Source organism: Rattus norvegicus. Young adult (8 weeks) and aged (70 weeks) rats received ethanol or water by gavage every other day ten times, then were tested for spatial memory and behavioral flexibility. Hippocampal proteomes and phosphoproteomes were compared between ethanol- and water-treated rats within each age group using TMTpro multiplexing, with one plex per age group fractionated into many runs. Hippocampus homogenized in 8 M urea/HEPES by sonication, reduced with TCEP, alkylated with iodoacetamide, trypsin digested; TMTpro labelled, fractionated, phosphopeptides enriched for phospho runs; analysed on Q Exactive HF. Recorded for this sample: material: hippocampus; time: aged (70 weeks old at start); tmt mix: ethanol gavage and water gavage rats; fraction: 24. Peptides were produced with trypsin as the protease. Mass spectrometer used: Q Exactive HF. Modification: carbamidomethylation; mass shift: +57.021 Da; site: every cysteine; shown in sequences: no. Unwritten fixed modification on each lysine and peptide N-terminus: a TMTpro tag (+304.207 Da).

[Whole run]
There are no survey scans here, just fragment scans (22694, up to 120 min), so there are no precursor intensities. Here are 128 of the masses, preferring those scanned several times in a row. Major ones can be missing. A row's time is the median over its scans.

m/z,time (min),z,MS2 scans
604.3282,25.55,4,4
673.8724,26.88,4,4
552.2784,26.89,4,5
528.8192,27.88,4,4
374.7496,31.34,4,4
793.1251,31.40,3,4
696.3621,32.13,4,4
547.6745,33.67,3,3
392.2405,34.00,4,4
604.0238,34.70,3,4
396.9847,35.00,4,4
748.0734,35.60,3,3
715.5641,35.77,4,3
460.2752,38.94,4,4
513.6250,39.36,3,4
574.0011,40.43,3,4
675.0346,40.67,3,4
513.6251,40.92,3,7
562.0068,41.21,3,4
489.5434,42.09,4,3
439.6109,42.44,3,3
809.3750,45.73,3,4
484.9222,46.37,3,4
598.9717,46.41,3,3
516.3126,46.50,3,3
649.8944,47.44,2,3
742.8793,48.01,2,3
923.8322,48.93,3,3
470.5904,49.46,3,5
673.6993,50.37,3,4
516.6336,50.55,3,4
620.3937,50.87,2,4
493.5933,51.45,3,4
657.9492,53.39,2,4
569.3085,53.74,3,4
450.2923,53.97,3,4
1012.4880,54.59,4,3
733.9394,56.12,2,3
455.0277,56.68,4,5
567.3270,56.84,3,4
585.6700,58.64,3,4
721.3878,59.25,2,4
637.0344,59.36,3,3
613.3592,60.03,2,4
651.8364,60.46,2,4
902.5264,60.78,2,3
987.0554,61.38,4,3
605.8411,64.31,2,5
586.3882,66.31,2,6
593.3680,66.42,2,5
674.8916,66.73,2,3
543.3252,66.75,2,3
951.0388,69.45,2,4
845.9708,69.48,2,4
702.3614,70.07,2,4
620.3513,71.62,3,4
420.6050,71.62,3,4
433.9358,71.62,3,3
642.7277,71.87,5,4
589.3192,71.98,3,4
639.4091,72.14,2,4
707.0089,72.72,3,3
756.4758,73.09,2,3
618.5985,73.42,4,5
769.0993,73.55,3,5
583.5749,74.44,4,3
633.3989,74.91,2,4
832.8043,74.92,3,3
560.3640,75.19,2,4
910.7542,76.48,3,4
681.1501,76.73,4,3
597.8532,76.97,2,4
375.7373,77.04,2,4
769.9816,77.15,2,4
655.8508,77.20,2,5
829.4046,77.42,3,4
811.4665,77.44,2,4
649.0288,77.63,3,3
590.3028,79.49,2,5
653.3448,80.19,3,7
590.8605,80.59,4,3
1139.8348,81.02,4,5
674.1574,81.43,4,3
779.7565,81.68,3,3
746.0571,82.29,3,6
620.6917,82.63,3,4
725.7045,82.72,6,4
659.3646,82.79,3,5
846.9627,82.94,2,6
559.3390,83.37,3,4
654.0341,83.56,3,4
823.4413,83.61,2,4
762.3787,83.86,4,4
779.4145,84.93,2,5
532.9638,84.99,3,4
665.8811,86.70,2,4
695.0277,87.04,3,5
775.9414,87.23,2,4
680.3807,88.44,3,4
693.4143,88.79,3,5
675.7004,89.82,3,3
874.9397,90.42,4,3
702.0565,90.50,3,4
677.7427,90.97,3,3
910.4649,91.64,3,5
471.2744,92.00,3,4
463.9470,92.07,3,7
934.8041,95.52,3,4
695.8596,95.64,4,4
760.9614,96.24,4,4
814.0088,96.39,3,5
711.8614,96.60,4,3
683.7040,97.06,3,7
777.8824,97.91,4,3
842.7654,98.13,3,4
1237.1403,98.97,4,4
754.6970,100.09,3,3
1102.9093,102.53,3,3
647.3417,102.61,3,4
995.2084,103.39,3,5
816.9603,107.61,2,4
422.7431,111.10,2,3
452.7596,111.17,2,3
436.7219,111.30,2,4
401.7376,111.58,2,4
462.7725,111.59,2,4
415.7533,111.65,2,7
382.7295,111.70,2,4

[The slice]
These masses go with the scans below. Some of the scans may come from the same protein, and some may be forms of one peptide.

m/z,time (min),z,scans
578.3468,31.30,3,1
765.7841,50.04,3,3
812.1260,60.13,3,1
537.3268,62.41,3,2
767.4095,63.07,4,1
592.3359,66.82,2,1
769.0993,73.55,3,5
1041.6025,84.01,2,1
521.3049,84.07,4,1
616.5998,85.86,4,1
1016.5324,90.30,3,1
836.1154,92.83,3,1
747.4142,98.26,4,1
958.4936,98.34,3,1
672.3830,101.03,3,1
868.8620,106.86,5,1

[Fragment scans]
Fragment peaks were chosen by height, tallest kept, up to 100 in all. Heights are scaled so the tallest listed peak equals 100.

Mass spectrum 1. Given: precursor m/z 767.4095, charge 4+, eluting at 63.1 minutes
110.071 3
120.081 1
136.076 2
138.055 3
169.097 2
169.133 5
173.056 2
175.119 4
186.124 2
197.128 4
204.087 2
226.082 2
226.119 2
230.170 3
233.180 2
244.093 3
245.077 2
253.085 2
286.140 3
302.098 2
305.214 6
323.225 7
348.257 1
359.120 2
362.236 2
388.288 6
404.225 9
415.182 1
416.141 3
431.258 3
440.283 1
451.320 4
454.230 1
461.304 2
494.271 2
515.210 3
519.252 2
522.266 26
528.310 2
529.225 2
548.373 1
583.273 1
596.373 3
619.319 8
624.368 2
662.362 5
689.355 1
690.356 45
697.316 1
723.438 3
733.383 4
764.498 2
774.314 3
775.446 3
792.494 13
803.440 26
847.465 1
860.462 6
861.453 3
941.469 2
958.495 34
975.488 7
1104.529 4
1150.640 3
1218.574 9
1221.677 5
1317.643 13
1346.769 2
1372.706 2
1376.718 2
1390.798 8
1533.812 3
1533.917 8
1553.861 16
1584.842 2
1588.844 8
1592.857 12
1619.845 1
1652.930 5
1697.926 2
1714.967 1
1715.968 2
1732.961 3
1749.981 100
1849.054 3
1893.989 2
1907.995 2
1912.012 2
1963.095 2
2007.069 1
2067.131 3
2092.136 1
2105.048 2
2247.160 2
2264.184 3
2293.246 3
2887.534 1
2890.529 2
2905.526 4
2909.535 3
Ions assigned:
ion	m/z
y1 +R	175.119
y3 +TQ	404.225
y4 +D	519.252
y6 +TL	733.383
y8 +PQ	958.495
y9 +K	1390.798
y10 +Y	1553.861
y11 +V	1652.930
y12 +P	1749.981
y13 +V	1849.054
y14 +N	1963.095
y15 +E	2092.136
y17 +GD	2264.184
b1 +G	362.236
b2 +C	522.266
b3 +P	619.319
b4 +A	690.356
b5 +L	803.440
b6 +G	860.462
b7 +D	975.488
b8 +E	1104.529
b9 +N	1218.574
b10 +V	1317.643
y8-17	941.469
y12-17	1732.961
y17-17	2247.160
a2	494.271
a4	662.362
a5	775.446
prec^2	1533.812
int. PA	169.097
int. VP-28	169.133
int. GD	173.056
int. VP	197.128
int. EN-18	226.082
int. PQ	226.119
int. EN	244.093
int. DE	245.077
int. LGD	286.140
int. GDE	302.098
int. DEN	359.120
int. LGDE	415.182
int. GDEN	416.141
int. PALGD	454.230
int. PALGDE	583.273
int. YK	596.373
int. PVYK	792.494
immonium Y	136.076
whole tag	305.214
Possible identities:
1) GCPALGDENVPVYKPQTLDTQR	99%
Protein: Choline dehydrogenase, mitochondrial (Chdh, Q6UPE0)

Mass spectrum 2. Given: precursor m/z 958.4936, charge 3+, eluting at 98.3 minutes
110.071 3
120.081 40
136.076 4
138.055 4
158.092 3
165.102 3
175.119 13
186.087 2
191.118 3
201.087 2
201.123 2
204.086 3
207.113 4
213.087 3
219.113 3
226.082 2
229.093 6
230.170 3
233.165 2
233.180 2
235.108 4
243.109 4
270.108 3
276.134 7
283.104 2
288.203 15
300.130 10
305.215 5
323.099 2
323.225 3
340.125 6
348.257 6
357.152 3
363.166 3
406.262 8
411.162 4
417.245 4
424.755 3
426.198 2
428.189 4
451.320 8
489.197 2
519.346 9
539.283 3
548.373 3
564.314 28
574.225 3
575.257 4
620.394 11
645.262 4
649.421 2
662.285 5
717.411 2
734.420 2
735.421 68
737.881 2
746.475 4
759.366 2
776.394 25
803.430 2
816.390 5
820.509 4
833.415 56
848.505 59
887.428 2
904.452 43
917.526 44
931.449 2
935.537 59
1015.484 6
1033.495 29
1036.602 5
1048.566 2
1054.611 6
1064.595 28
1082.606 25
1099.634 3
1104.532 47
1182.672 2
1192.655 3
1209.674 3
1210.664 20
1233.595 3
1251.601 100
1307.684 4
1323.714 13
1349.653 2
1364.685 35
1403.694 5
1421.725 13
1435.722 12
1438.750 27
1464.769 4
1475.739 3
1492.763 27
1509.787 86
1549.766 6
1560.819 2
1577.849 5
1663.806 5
Ions assigned:
ion	m/z
y1 +R	175.119
y2 +L	288.203
y3 +E	417.245
y4 +F	564.314
y6 +PD	776.394
y7 +G	833.415
y8 +A	904.452
y9 +E	1033.495
y10 +A	1104.532
y11 +F	1251.601
y12 +I	1364.685
y13 +A	1435.722
y14 +N	1549.766
y15 +N	1663.806
b1 +T	406.262
b2 +L	519.346
b3 +T	620.394
b4 +D	735.421
b5 +I	848.505
b6 +S	935.537
b7 +F	1082.606
b8 +Q	1210.664
b10 +NN	1438.750
b11 +A	1509.787
y1-17	158.092
y6-17	759.366
y7-17	816.390
y8-17	887.428
y9-18	1015.484
y11-18	1233.595
b4-18	717.411
b6-18	917.526
b7-18	1064.595
b8-18	1192.655
b9-17	1307.684
b10-17	1421.725
b11-17	1492.763
a5	820.509
a7	1054.611
a8	1182.672
int. NA	186.087
int. FA-28	191.118
int. AE	201.087
int. IS	201.123
int. SF-28	207.113
int. PD	213.087
int. FA	219.113
int. NN	229.093
int. SF	235.108
int. QN	243.109
int. GPD	270.108
int. FQ	276.134
int. NNA	300.130
int. QNN	357.152
int. SFQ	363.166
int. QNNA	428.189
int. PDFE	489.197
immonium F	120.081
whole tag	305.215
Possible identities:
1) TLTDISFQNNAIFAEAGPDFELR	99%
Protein: Rhotekin (Rtkn, Q6V7V2)

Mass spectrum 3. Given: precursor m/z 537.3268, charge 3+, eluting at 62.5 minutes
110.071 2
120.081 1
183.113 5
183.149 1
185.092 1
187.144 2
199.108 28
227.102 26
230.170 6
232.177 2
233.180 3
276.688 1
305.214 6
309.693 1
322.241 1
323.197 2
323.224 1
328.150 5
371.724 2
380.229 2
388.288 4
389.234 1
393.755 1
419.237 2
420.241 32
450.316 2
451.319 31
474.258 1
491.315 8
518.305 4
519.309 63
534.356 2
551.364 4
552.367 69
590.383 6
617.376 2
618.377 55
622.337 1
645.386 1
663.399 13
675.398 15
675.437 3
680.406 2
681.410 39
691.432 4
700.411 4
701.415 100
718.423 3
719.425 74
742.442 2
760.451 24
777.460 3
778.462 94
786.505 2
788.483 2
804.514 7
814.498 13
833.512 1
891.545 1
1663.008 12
Ions assigned:
ion	m/z
y1 +K	451.319
y2 +T	552.367
y2^2	276.688
y3 +E	681.410
y4 +P	778.462
y5 +L	891.545
b1 +D	420.241
b2 +V	519.309
b3 +V	618.377
b4 +T	719.425
y2-18	534.356
y3-18	663.399
y4-18	760.451
b4-18	701.415
b5-18	814.498
a2	491.315
a3	590.383
a4	691.432
int. PE-28	199.108
int. PE	227.102
int. PET	328.150
whole tag	305.214
Possible identities:
1) DVVTLPETK	99%
Protein: Microtubule-associated protein 4 (Map4, Q5M7W5)

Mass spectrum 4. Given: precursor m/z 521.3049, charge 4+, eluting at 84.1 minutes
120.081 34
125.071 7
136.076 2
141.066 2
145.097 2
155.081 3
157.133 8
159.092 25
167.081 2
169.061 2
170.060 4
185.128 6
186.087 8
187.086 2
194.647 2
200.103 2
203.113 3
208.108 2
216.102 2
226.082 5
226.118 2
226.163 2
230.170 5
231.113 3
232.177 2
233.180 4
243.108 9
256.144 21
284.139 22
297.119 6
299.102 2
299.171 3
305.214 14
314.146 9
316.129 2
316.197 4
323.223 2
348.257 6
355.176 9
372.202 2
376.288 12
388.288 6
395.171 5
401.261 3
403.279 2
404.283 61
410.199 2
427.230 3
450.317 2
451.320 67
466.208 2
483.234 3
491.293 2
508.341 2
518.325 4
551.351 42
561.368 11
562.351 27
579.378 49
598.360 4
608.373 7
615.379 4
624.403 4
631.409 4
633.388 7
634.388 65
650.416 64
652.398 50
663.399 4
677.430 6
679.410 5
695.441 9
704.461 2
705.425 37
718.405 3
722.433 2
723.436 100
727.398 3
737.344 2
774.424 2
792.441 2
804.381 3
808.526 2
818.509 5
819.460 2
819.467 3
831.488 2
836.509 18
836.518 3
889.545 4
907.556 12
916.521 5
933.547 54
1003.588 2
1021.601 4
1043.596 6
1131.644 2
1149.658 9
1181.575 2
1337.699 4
Ions assigned:
ion	m/z
y1 +K	451.320
y1^2	226.163
y2 +Q	579.378
y3 +A	650.416
y5 +PW	933.547
b1 +V	404.283
b2 +F	551.351
b3 +T	652.398
b4 +A	723.436
b5 +I	836.518
b6 +A	907.556
b7 +N	1021.601
b8 +Q	1149.658
y2-18	561.368
y2-17	562.351
y3-17	633.388
y4-17	819.467
y5-17	916.521
b3-18	634.388
b4-18	705.425
b5-18	818.509
b6-18	889.545
b7-18	1003.588
b8-18	1131.644
a1	376.288
a3	624.403
a4	695.441
a5	808.526
int. AI-28	157.133
int. AI	185.128
int. AN	186.087
int. AQ	200.103
int. QP	226.118
int. NQ	243.108
int. PW-28	256.144
int. PW	284.139
int. IAN	299.171
int. ANQ	314.146
int. PWA	355.176
int. IANQ	427.230
int. QPWA	483.234
immonium F	120.081
immonium W	159.092
whole tag	305.214
Possible identities:
1) VFTAIANQPWAQK	99%
Protein: 26S proteasome non-ATPase regulatory subunit 5 (Psmd5, G3V8G2)

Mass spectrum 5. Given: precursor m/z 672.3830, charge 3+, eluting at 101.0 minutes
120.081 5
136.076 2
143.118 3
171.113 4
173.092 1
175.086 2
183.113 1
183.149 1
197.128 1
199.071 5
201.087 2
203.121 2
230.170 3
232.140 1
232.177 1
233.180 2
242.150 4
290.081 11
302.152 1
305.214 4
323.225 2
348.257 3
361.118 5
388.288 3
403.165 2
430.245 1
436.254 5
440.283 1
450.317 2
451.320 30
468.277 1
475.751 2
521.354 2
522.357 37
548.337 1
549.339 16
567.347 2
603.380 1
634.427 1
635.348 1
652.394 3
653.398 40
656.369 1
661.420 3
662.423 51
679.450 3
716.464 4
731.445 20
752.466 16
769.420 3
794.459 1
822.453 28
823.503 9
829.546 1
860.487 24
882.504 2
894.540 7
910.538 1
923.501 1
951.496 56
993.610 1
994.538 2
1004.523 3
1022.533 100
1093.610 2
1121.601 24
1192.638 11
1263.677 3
Ions assigned:
ion	m/z
y1 +K	451.320
y2 +A	522.357
y3 +M	653.398
y4 +V	752.466
y5 +A	823.503
y6 +A	894.540
y7 +V	993.610
b1 +M	436.254
b2 +L	549.339
b3 +L	662.423
b4 +C	822.453
b5 +E	951.496
b6 +A	1022.533
b7 +V	1121.601
b8 +A	1192.638
b9 +A	1263.677
b6-18	1004.523
a3	634.427
a4	794.459
a5	923.501
a6	994.538
a7	1093.610
int. AV-28	143.118
int. AV	171.113
int. EA-28	173.092
int. EA	201.087
int. AVA	242.150
int. CE	290.081
int. AVM	302.152
int. CEA	361.118
int. LCE	403.165
whole tag	305.214
Possible identities:
1) MLLCEAVAAVMAK	99%
Protein: Arginine--tRNA ligase, cytoplasmic (Rars1, P40329)

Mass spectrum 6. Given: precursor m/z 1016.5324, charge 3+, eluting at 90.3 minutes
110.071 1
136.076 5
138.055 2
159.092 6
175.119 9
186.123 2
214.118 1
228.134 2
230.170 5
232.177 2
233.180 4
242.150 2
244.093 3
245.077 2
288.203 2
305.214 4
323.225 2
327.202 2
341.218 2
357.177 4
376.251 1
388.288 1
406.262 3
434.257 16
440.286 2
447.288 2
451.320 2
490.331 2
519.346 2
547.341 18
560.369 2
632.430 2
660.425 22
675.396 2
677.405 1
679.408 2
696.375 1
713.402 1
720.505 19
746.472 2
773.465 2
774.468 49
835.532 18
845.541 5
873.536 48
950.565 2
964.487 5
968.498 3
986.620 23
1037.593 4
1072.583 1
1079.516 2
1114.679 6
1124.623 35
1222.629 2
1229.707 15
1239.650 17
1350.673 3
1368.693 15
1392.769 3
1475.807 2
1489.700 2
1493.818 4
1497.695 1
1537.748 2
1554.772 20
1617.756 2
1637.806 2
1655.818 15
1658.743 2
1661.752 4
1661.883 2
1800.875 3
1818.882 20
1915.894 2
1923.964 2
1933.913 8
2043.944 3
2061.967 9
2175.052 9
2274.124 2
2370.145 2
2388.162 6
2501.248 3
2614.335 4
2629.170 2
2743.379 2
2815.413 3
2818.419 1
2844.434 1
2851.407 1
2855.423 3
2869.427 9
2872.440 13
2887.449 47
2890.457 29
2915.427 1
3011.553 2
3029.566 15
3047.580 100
Ions assigned:
ion	m/z
y1 +R	175.119
y2 +I	288.203
y3 +K	720.505
y4 +D	835.532
y5 +D	950.565
y6 +S	1037.593
y7 +S	1124.623
y8 +D	1239.650
y9 +E	1368.693
y10 +W	1554.772
y11 +T	1655.818
y12 +Y	1818.882
y13 +D	1933.913
y14 +Q	2061.967
y15 +I	2175.052
y16 +V	2274.124
y17 +N	2388.162
y18 +L	2501.248
y19 +L	2614.335
b1 +E	434.257
b2 +L	547.341
b3 +L	660.425
b4 +N	774.468
b5 +V	873.536
b6 +I	986.620
b7 +Q	1114.679
b8 +D	1229.707
b9 +Y	1392.769
b10 +T	1493.818
b13 +WED	1923.964
y8-17	1222.629
y9-18	1350.673
y10-17	1537.748
y11-18	1637.806
y12-18	1800.875
y13-18	1915.894
y14-18	2043.944
y15-17^2	1079.516
y17-18	2370.145
b10-18	1475.807
b11-18	1661.883
b18-17	2743.379
a1	406.262
a2	519.346
a3	632.430
a4	746.472
a5	845.541
prec	3047.580
int. NV-28	186.123
int. NV	214.118
int. LN	228.134
int. IQ	242.150
int. QD	244.093
int. ED	245.077
int. LNV	327.202
int. LLN	341.218
int. IQD	357.177
int. LLNV	440.286
immonium Y	136.076
immonium W	159.092
whole tag	305.214
Possible identities:
1) ELLNVIQDYTWEDSSDDKIR	99%
Protein: VPS35 endosomal protein-sorting factor-like (Vps35l, Q5XI83)

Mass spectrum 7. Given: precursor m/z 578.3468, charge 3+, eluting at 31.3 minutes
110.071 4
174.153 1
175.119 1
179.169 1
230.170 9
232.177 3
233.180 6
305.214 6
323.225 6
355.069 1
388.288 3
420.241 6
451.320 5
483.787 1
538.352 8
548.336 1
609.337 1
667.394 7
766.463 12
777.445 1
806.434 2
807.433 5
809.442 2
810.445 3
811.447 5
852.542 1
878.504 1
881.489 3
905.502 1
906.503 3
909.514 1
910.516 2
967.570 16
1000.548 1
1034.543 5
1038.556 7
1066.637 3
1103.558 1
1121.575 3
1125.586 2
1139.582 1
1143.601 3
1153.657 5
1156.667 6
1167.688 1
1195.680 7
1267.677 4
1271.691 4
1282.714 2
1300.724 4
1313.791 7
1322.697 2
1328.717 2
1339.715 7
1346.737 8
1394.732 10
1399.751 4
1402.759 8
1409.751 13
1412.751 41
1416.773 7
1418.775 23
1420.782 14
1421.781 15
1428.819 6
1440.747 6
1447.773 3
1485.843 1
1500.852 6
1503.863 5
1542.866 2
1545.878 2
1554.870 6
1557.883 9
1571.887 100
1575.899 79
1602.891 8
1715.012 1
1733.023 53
Ions assigned:
ion	m/z
y1 +K	451.320
y2 +S	538.352
y3 +E	667.394
y4 +V	766.463
y5 +D	881.489
y6 +K	1313.791
b1 +D	420.241
b2 +K	852.542
b3 +D	967.570
b4 +V	1066.637
b5 +E	1195.680
b6 +S	1282.714
a5	1167.688
prec	1733.023
whole tag	305.214
Possible identities:
1) DKDVESK	90%
Protein: Phosphofurin acidic cluster sorting protein 2 (Pacs2, D3ZJG4)

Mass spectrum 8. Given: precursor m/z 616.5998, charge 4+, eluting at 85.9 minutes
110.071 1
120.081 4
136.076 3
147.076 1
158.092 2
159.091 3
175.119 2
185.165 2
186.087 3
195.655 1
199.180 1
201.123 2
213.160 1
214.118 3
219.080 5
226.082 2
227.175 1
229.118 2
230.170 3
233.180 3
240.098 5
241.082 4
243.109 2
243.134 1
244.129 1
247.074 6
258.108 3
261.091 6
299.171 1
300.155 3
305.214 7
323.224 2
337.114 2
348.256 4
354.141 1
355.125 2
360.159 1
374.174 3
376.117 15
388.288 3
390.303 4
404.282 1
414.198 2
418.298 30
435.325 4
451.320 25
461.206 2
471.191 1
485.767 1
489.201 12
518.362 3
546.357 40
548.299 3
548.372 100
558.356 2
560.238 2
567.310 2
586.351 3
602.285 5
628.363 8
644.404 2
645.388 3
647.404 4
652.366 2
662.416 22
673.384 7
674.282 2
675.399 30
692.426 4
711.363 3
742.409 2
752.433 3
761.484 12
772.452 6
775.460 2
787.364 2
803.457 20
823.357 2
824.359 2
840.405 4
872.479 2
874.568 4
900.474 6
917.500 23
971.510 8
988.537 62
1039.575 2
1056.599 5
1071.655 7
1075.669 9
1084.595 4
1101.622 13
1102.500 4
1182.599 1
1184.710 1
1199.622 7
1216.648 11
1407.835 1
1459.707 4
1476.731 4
Ions assigned:
ion	m/z
y1 +K	451.320
y2 +P	548.372
y3 +N	662.416
y4 +V	761.484
y5 +I	874.568
b1 +L	418.298
b2 +Q	546.357
b3 +E	675.399
b4 +Q	803.457
b5 +N	917.500
b6 +A	988.537
b7 +I	1101.622
b8 +D	1216.648
b10 +ME	1476.731
y3-18	644.404
y3-17	645.388
b5-17	900.474
b6-17	971.510
b7-17	1084.595
b8-17	1199.622
b10-17	1459.707
a1	390.303
a2	518.362
a3	647.404
a4	775.460
int. NA-28	158.092
int. IV-28	185.165
int. NA	186.087
int. II-28	199.180
int. ID-28	201.123
int. IV	213.160
int. VN	214.118
int. DM-28	219.080
int. II	227.175
int. ID	229.118
int. QE-18	240.098
int. QN	243.109
int. EI	243.134
int. DM	247.074
int. QE	258.108
int. ME	261.091
int. NAI	299.171
int. AID	300.155
int. IDM	360.159
int. MEI	374.174
int. DME	376.117
int. NAID	414.198
int. IDME	489.201
whole tag	305.214
Possible identities:
1) LQEQNAIDMEIIVNPK	99%
Protein: UTP--glucose-1-phosphate uridylyltransferase (Ugp2, A0A9K3Y8H8)

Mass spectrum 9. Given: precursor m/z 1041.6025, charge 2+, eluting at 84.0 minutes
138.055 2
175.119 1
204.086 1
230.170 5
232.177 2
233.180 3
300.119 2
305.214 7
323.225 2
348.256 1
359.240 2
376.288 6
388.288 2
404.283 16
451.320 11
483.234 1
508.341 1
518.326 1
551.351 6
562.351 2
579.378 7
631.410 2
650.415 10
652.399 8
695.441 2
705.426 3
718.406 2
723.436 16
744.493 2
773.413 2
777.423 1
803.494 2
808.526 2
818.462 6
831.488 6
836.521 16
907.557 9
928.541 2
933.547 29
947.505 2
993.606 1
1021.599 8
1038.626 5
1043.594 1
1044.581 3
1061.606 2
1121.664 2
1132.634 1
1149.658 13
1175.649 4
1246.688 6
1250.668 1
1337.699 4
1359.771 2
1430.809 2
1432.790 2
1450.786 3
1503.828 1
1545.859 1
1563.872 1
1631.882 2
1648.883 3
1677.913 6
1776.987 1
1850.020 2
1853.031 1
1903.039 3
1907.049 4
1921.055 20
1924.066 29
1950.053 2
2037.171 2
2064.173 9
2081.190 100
Same neutral mass as scan 4, in a different charge state and at about the same time. Shared peaks include scan 4's b5, b6, b7, b8, y1, y2, y3 and y5.
Ions assigned:
ion	m/z
y1 +K	451.320
y2 +Q	579.378
y3 +A	650.415
y5 +PW	933.547
y6 +Q	1061.606
y7 +N	1175.649
y9 +IA	1359.771
y10 +A	1430.809
b1 +V	404.283
b2 +F	551.351
b3 +T	652.399
b4 +A	723.436
b5 +I	836.521
b6 +A	907.557
b7 +N	1021.599
b8 +Q	1149.658
b10 +PW	1432.790
b11 +A	1503.828
b12 +Q	1631.882
y2-17	562.351
y6-17	1044.581
b4-18	705.426
b8-17	1132.634
a1	376.288
a4	695.441
a5	808.526
a7	993.606
a8	1121.664
int. QPWA	483.234
whole tag	305.214
Possible identities:
1) VFTAIANQPWAQK	99%
Protein: 26S proteasome non-ATPase regulatory subunit 5 (Psmd5, G3V8G2)

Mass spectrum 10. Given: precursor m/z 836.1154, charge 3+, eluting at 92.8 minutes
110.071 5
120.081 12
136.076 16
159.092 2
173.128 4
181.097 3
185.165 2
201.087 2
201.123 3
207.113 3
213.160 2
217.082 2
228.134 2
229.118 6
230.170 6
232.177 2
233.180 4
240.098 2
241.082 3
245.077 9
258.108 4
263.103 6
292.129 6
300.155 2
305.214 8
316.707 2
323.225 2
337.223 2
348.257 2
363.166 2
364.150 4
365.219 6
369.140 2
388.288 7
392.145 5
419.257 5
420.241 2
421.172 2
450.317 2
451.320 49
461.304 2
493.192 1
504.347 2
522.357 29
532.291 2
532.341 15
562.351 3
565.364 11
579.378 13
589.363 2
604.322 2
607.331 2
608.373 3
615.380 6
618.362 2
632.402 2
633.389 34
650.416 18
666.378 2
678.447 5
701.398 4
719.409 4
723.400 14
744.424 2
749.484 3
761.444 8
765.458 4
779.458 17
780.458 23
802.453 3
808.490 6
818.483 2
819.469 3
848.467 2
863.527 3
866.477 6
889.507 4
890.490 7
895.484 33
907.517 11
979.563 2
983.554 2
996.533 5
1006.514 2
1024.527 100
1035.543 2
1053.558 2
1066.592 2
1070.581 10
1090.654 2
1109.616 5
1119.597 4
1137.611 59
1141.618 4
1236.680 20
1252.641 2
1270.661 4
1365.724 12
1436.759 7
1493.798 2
Ions assigned:
ion	m/z
y1 +K	451.320
y2 +A	522.357
y3 +Q	650.416
y4 +E	779.458
y5 +Q	907.517
y6 +Y	1070.581
y7 +A	1141.618
y8 +E	1270.661
b1 +N	419.257
b2 +I	532.341
b3 +T	633.389
b4 +F	780.458
b5 +D	895.484
b6 +E	1024.527
b7 +L	1137.611
b8 +V	1236.680
b9 +E	1365.724
b10 +A	1436.759
y3-18	632.402
y4-18	761.444
y5-18	889.507
y5-17	890.490
y6-17	1053.558
y8-18	1252.641
y15-18^2	1035.543
b3-18	615.380
b6-18	1006.514
b7-18	1119.597
a2	504.347
a6	996.533
a7	1109.616
int. LV-28	185.165
int. EA	201.087
int. VE-28	201.123
int. LV	213.160
int. DE-28	217.082
int. VE	229.118
int. QE-18	240.098
int. DE	245.077
int. QE	258.108
int. FD	263.103
int. YQ	292.129
int. VEA	300.155
int. AYQ	363.166
int. TFD	364.150
int. FDE	392.145
int. YQE	421.172
int. TFDE	493.192
immonium F	120.081
immonium Y	136.076
whole tag	305.214
Possible identities:
1) NITFDELVEAYQEQAK	99%
Protein: Methionine synthase (Mtr, Q9Z2Q4)

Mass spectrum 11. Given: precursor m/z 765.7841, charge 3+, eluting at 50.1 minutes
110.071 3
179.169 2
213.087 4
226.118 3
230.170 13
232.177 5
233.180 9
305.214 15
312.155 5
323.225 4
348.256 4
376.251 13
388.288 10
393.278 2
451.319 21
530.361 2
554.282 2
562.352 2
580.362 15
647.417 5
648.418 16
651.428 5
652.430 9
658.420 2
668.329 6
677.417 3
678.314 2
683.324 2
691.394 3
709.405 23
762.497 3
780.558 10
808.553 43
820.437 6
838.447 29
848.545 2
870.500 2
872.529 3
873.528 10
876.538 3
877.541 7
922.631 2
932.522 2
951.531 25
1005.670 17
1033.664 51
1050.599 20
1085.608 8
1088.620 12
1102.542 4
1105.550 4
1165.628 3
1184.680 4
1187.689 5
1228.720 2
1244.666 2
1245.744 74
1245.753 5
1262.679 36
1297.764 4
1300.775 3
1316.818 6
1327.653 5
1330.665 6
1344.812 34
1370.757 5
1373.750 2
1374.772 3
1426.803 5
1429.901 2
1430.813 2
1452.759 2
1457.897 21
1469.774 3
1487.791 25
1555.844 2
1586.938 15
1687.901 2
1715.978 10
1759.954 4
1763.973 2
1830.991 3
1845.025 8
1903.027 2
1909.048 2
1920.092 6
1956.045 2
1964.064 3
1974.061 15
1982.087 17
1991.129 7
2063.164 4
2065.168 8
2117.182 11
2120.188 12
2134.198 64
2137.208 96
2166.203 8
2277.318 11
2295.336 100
Ions assigned:
ion	m/z
y1 +K	451.319
y2 +E	580.362
y3 +E	709.405
y4 +E	838.447
y5 +L	951.531
y6 +V	1050.599
y7 +D	1165.628
y8 +P	1262.679
y10 +PQ	1487.791
y11 +K	1920.092
b1 +A	376.251
b2 +K	808.553
b4 +PQ	1033.664
b6 +PD	1245.744
b7 +V	1344.812
b8 +L	1457.897
b9 +E	1586.938
b10 +E	1715.978
b11 +E	1845.025
y2-18	562.352
y3-18	691.394
y4-18	820.437
y8-18	1244.666
y10-18	1469.774
b6-17	1228.720
a1	348.256
a2	780.558
a4	1005.670
a7	1316.818
a8	1429.901
prec	2295.336
int. PD	213.087
int. PQ	226.118
int. PDV	312.155
int. KP	530.361
int. PDVLE	554.282
int. KPQ	658.420
int. PDVLEE	683.324
whole tag	305.214
Possible identities:
1) AKPQPDVLEEEK	99%
Protein: Transmembrane protein 192 (Tmem192, Q5U1Y0)

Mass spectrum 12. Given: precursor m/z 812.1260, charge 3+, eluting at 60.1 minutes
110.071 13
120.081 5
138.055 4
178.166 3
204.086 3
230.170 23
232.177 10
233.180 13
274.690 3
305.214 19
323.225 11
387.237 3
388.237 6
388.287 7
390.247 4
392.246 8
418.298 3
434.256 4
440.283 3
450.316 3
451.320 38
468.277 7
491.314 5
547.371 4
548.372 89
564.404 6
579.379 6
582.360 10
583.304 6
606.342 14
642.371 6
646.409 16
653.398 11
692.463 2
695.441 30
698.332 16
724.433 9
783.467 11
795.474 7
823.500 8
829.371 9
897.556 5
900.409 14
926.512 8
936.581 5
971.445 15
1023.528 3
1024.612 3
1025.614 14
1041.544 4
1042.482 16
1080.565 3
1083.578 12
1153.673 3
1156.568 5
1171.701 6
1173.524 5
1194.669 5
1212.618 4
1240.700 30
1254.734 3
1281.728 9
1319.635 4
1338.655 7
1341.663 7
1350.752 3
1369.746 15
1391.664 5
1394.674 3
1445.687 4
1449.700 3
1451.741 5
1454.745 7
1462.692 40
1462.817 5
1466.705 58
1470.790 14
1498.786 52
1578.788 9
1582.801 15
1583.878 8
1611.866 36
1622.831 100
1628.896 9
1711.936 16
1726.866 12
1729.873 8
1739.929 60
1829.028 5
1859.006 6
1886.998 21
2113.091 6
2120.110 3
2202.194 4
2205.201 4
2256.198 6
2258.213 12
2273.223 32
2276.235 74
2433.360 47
Ions assigned:
ion	m/z
y1 +K	451.320
y2 +P	548.372
y2^2	274.690
y3 +F	695.441
y4 +Q	823.500
y5 +L	936.581
y7 +EE	1194.669
y10 +KSD	1829.028
b1 +S	392.246
b2 +V	491.314
b3 +D	606.342
b6 +KSD	1240.700
b7 +E	1369.746
b8 +E	1498.786
b9 +L	1611.866
b10 +Q	1739.929
b11 +F	1886.998
a8	1470.790
a9	1583.878
a10	1711.936
a11	1859.006
immonium F	120.081
whole tag	305.214
Possible identities:
1) SVDKSDEELQFPK	99%
Protein: Spire-type actin nucleation factor 1 (Spire1, A0A0G2JZR0)
Another precursor seems to contribute: YDDMAAAMK [z=2] - y2 582.360, b2 583.304, y3 653.398, b3 698.332, y4 724.433, y5 795.474, b4 829.371, b5 900.409, y6 926.512, b6 971.445, y7 1041.544, b7 1042.482, y8 1156.568, b8 1173.524

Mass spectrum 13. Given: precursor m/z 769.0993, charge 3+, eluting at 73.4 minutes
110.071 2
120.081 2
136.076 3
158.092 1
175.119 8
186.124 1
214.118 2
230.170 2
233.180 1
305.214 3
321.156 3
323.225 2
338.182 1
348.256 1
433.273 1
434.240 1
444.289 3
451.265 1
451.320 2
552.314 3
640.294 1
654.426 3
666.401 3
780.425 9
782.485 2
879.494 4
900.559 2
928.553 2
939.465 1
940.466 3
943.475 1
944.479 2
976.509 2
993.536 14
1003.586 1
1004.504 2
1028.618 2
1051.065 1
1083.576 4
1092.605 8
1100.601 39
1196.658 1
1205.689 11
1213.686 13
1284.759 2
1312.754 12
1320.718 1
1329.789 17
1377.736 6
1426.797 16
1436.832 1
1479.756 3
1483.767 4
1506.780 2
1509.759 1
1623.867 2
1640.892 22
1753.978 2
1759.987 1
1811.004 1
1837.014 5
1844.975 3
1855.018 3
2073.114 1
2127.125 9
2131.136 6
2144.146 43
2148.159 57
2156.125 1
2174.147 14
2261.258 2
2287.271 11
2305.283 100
Ions assigned:
ion	m/z
y1 +R	175.119
y2 +Y	338.182
y3 +L	451.265
y4 +T	552.314
y6 +DI	780.425
y7 +V	879.494
y8 +N	993.536
y9 +V	1092.605
y10 +I	1205.689
y11 +D	1320.718
y12 +G	1377.736
y13 +E	1506.780
y16 +PLQ	1844.975
b5	928.553
b7 +GD	1100.601
b8 +I	1213.686
b9 +V	1312.754
b10 +N	1426.797
b12 +VD	1640.892
b13 +I	1753.978
b14 +T	1855.018
y1-17	158.092
y2-17	321.156
y3-17	434.240
y8-17	976.509
b3-17	654.426
b4-17	782.485
b7-17	1083.576
b8-17	1196.658
b12-17	1623.867
b14-18	1837.014
a5	900.559
a9	1284.759
prec	2305.283
int. VN-28	186.124
int. VN	214.118
int. PLQEGD	640.294
immonium Y	136.076
whole tag	305.214
Possible identities:
1) RPLQEGDIVNVDITLYR	99%
Protein: Methionine aminopeptidase (Metap1, D3ZE72)

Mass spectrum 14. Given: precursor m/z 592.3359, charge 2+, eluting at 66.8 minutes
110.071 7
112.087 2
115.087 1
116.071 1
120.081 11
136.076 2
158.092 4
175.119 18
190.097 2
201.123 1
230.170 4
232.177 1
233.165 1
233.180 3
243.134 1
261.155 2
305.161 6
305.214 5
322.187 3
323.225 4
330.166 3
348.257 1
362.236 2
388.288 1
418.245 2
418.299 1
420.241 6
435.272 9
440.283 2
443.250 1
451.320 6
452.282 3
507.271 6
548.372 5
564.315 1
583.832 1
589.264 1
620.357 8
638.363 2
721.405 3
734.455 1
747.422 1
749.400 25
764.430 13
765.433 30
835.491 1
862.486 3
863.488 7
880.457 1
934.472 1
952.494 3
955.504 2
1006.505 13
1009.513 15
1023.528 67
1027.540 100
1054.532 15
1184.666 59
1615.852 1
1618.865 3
Ions assigned:
ion	m/z
y1 +R	175.119
y2 +F	322.187
y3 +L	435.272
y4 +E	564.315
y6 +SL	764.430
b1 +D	420.241
b2 +S	507.271
b3 +L	620.357
b4 +E	749.400
b5 +L	862.486
y1-17	158.092
y2-17	305.161
y3-17	418.245
a4	721.405
int. SLE	330.166
int. SLEL	443.250
immonium R-17	112.087
immonium F	120.081
whole tag	305.214
Possible identities:
1) DSLELFR	99%
Protein: 26S proteasome non-ATPase regulatory subunit 5 (Psmd5, G3V8G2)

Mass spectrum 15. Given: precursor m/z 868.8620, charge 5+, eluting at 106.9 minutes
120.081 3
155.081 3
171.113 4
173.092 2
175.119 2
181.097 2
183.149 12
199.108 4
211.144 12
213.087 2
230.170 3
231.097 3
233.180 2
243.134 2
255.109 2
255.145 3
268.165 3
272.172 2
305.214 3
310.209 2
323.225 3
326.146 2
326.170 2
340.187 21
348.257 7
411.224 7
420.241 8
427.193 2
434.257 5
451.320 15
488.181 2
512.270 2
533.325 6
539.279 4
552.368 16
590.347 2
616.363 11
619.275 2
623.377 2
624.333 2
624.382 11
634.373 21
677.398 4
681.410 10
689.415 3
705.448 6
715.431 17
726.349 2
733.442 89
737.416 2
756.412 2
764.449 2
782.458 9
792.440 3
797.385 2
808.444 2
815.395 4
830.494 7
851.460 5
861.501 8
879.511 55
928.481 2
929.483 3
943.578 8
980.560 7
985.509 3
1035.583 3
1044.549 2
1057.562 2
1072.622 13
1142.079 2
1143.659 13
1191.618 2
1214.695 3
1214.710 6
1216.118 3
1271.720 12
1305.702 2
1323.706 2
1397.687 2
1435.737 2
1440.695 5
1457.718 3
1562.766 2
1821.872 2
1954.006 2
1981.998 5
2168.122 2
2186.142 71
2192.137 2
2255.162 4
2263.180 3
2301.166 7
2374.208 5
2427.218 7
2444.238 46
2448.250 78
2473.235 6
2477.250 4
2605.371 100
Ions assigned:
ion	m/z
y1 +K	451.320
y2 +T	552.368
y3 +E	681.410
y4 +T	782.458
y5 +P	879.511
y6 +T	980.560
y11	1323.706
b1 +E	434.257
b2 +V	533.325
b3 +T	634.373
b4 +V	733.442
b5 +P	830.494
b6 +L	943.578
b7 +E	1072.622
b8 +A	1143.659
b9 +A	1214.695
b10 +G	1271.720
y4-18	764.449
y5-18	861.501
y11-18	1305.702
b3-18	616.363
b4-18	715.431
a4	705.448
int. GPL	268.165
int. PLE	340.187
int. PLEA	411.224
int. PLVSD	512.270
int. PLEAAG	539.279
whole tag	305.214
Possible identities:
1) EVTVPLEAAGPLVSDMTAILETEMTLGGGTATPTETK with an M+1 precursor	90%
Protein: Microtubule-associated protein 4 (Map4, Q5M7W5)

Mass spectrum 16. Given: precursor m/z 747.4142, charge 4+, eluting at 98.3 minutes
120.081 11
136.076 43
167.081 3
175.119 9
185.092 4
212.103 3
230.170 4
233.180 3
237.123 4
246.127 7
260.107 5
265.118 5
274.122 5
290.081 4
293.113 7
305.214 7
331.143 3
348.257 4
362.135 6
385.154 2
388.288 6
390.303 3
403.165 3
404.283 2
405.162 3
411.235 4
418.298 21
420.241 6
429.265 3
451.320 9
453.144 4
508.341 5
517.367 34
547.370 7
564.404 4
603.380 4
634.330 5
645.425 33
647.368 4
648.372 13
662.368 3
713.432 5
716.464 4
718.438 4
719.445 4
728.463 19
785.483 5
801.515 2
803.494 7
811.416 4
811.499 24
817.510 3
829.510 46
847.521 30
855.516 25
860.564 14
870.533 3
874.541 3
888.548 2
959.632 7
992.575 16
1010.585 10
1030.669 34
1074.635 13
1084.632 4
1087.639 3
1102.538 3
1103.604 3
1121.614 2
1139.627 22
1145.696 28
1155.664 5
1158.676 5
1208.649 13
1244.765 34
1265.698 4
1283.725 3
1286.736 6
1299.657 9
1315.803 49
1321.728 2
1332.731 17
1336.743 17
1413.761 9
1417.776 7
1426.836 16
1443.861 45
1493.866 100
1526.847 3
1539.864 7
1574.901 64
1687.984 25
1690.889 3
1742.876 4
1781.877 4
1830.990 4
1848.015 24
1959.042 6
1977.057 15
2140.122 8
Ions assigned:
ion	m/z
y1 +R	175.119
y5	860.564
y6 +V	959.632
y7 +A	1030.669
y8 +D	1145.696
y9 +V	1244.765
y10 +A	1315.803
y11 +Q	1443.861
y12 +M	1574.901
y13 +L	1687.984
y14 +C	1848.015
y15 +E	1977.057
y16 +Y	2140.122
b1 +L	418.298
b2 +V	517.367
b3 +Q	645.425
b5 +TT	847.521
b6 +Y	1010.585
b7 +E	1139.627
b8 +C	1299.657
b12	1742.876
y4-17	411.235
y11-17	1426.836
y11-18^2	713.432
y14-17	1830.990
y15-18	1959.042
b4-18	728.463
b5-18	829.510
b6-18	992.575
b7-18	1121.614
a1	390.303
int. TY-28	237.123
int. CL-28	246.127
int. MQ	260.107
int. TY	265.118
int. CL	274.122
int. EC	290.081
int. YE	293.113
int. MQA	331.143
int. ECL-18	385.154
int. ECL	403.165
int. CLM	405.162
int. YEC	453.144
int. DAVK	718.438
immonium Y	136.076
whole tag	305.214
Possible identities:
1) LVQTTYECLMQAVDAVKPGVR	99%
Protein: Methionine aminopeptidase (Metap1, D3ZE72)

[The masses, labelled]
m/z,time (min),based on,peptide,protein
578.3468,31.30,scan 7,DKDVESK,Pacs2
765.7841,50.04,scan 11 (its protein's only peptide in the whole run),AKPQPDVLEEEK,Tmem192 (rests on one peptide)
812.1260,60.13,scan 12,SVDKSDEELQFPK,Spire1
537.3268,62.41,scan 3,DVVTLPETK,Map4
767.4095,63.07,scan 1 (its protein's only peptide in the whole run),GCPALGDENVPVYKPQTLDTQR,Chdh (rests on one peptide)
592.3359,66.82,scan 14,DSLELFR,Psmd5
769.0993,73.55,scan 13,RPLQEGDIVNVDITLYR,Metap1
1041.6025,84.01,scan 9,VFTAIANQPWAQK,Psmd5
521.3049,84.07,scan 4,VFTAIANQPWAQK,Psmd5
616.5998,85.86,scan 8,LQEQNAIDMEIIVNPK,Ugp2
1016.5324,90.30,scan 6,ELLNVIQDYTWEDSSDDKIR,Vps35l
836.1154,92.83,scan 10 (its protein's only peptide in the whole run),NITFDELVEAYQEQAK,Mtr (rests on one peptide)
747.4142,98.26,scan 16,LVQTTYECLMQAVDAVKPGVR,Metap1
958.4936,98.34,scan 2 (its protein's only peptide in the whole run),TLTDISFQNNAIFAEAGPDFELR,Rtkn (rests on one peptide)
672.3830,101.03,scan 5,MLLCEAVAAVMAK,Rars1
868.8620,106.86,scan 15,EVTVPLEAAGPLVSDMTAILETEMTLGGGTATPTETK with an M+1 precursor,Map4

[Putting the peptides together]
- Scans 3 and 15: 2 peptides of Microtubule-associated protein 4 (Map4, Q5M7W5). These scans cover residues 434-470 and 490-498 of its 1057 residues.
- Scans 4, 9 and 14: 2 peptides of 26S proteasome non-ATPase regulatory subunit 5 (Psmd5, G3V8G2). These scans cover residues 394-400 and 417-429 of its 504 residues.
- Scans 13 and 16: 2 peptides of Methionine aminopeptidase (Metap1, D3ZE72). These scans cover residues 241-257 and 280-300 of its 418 residues.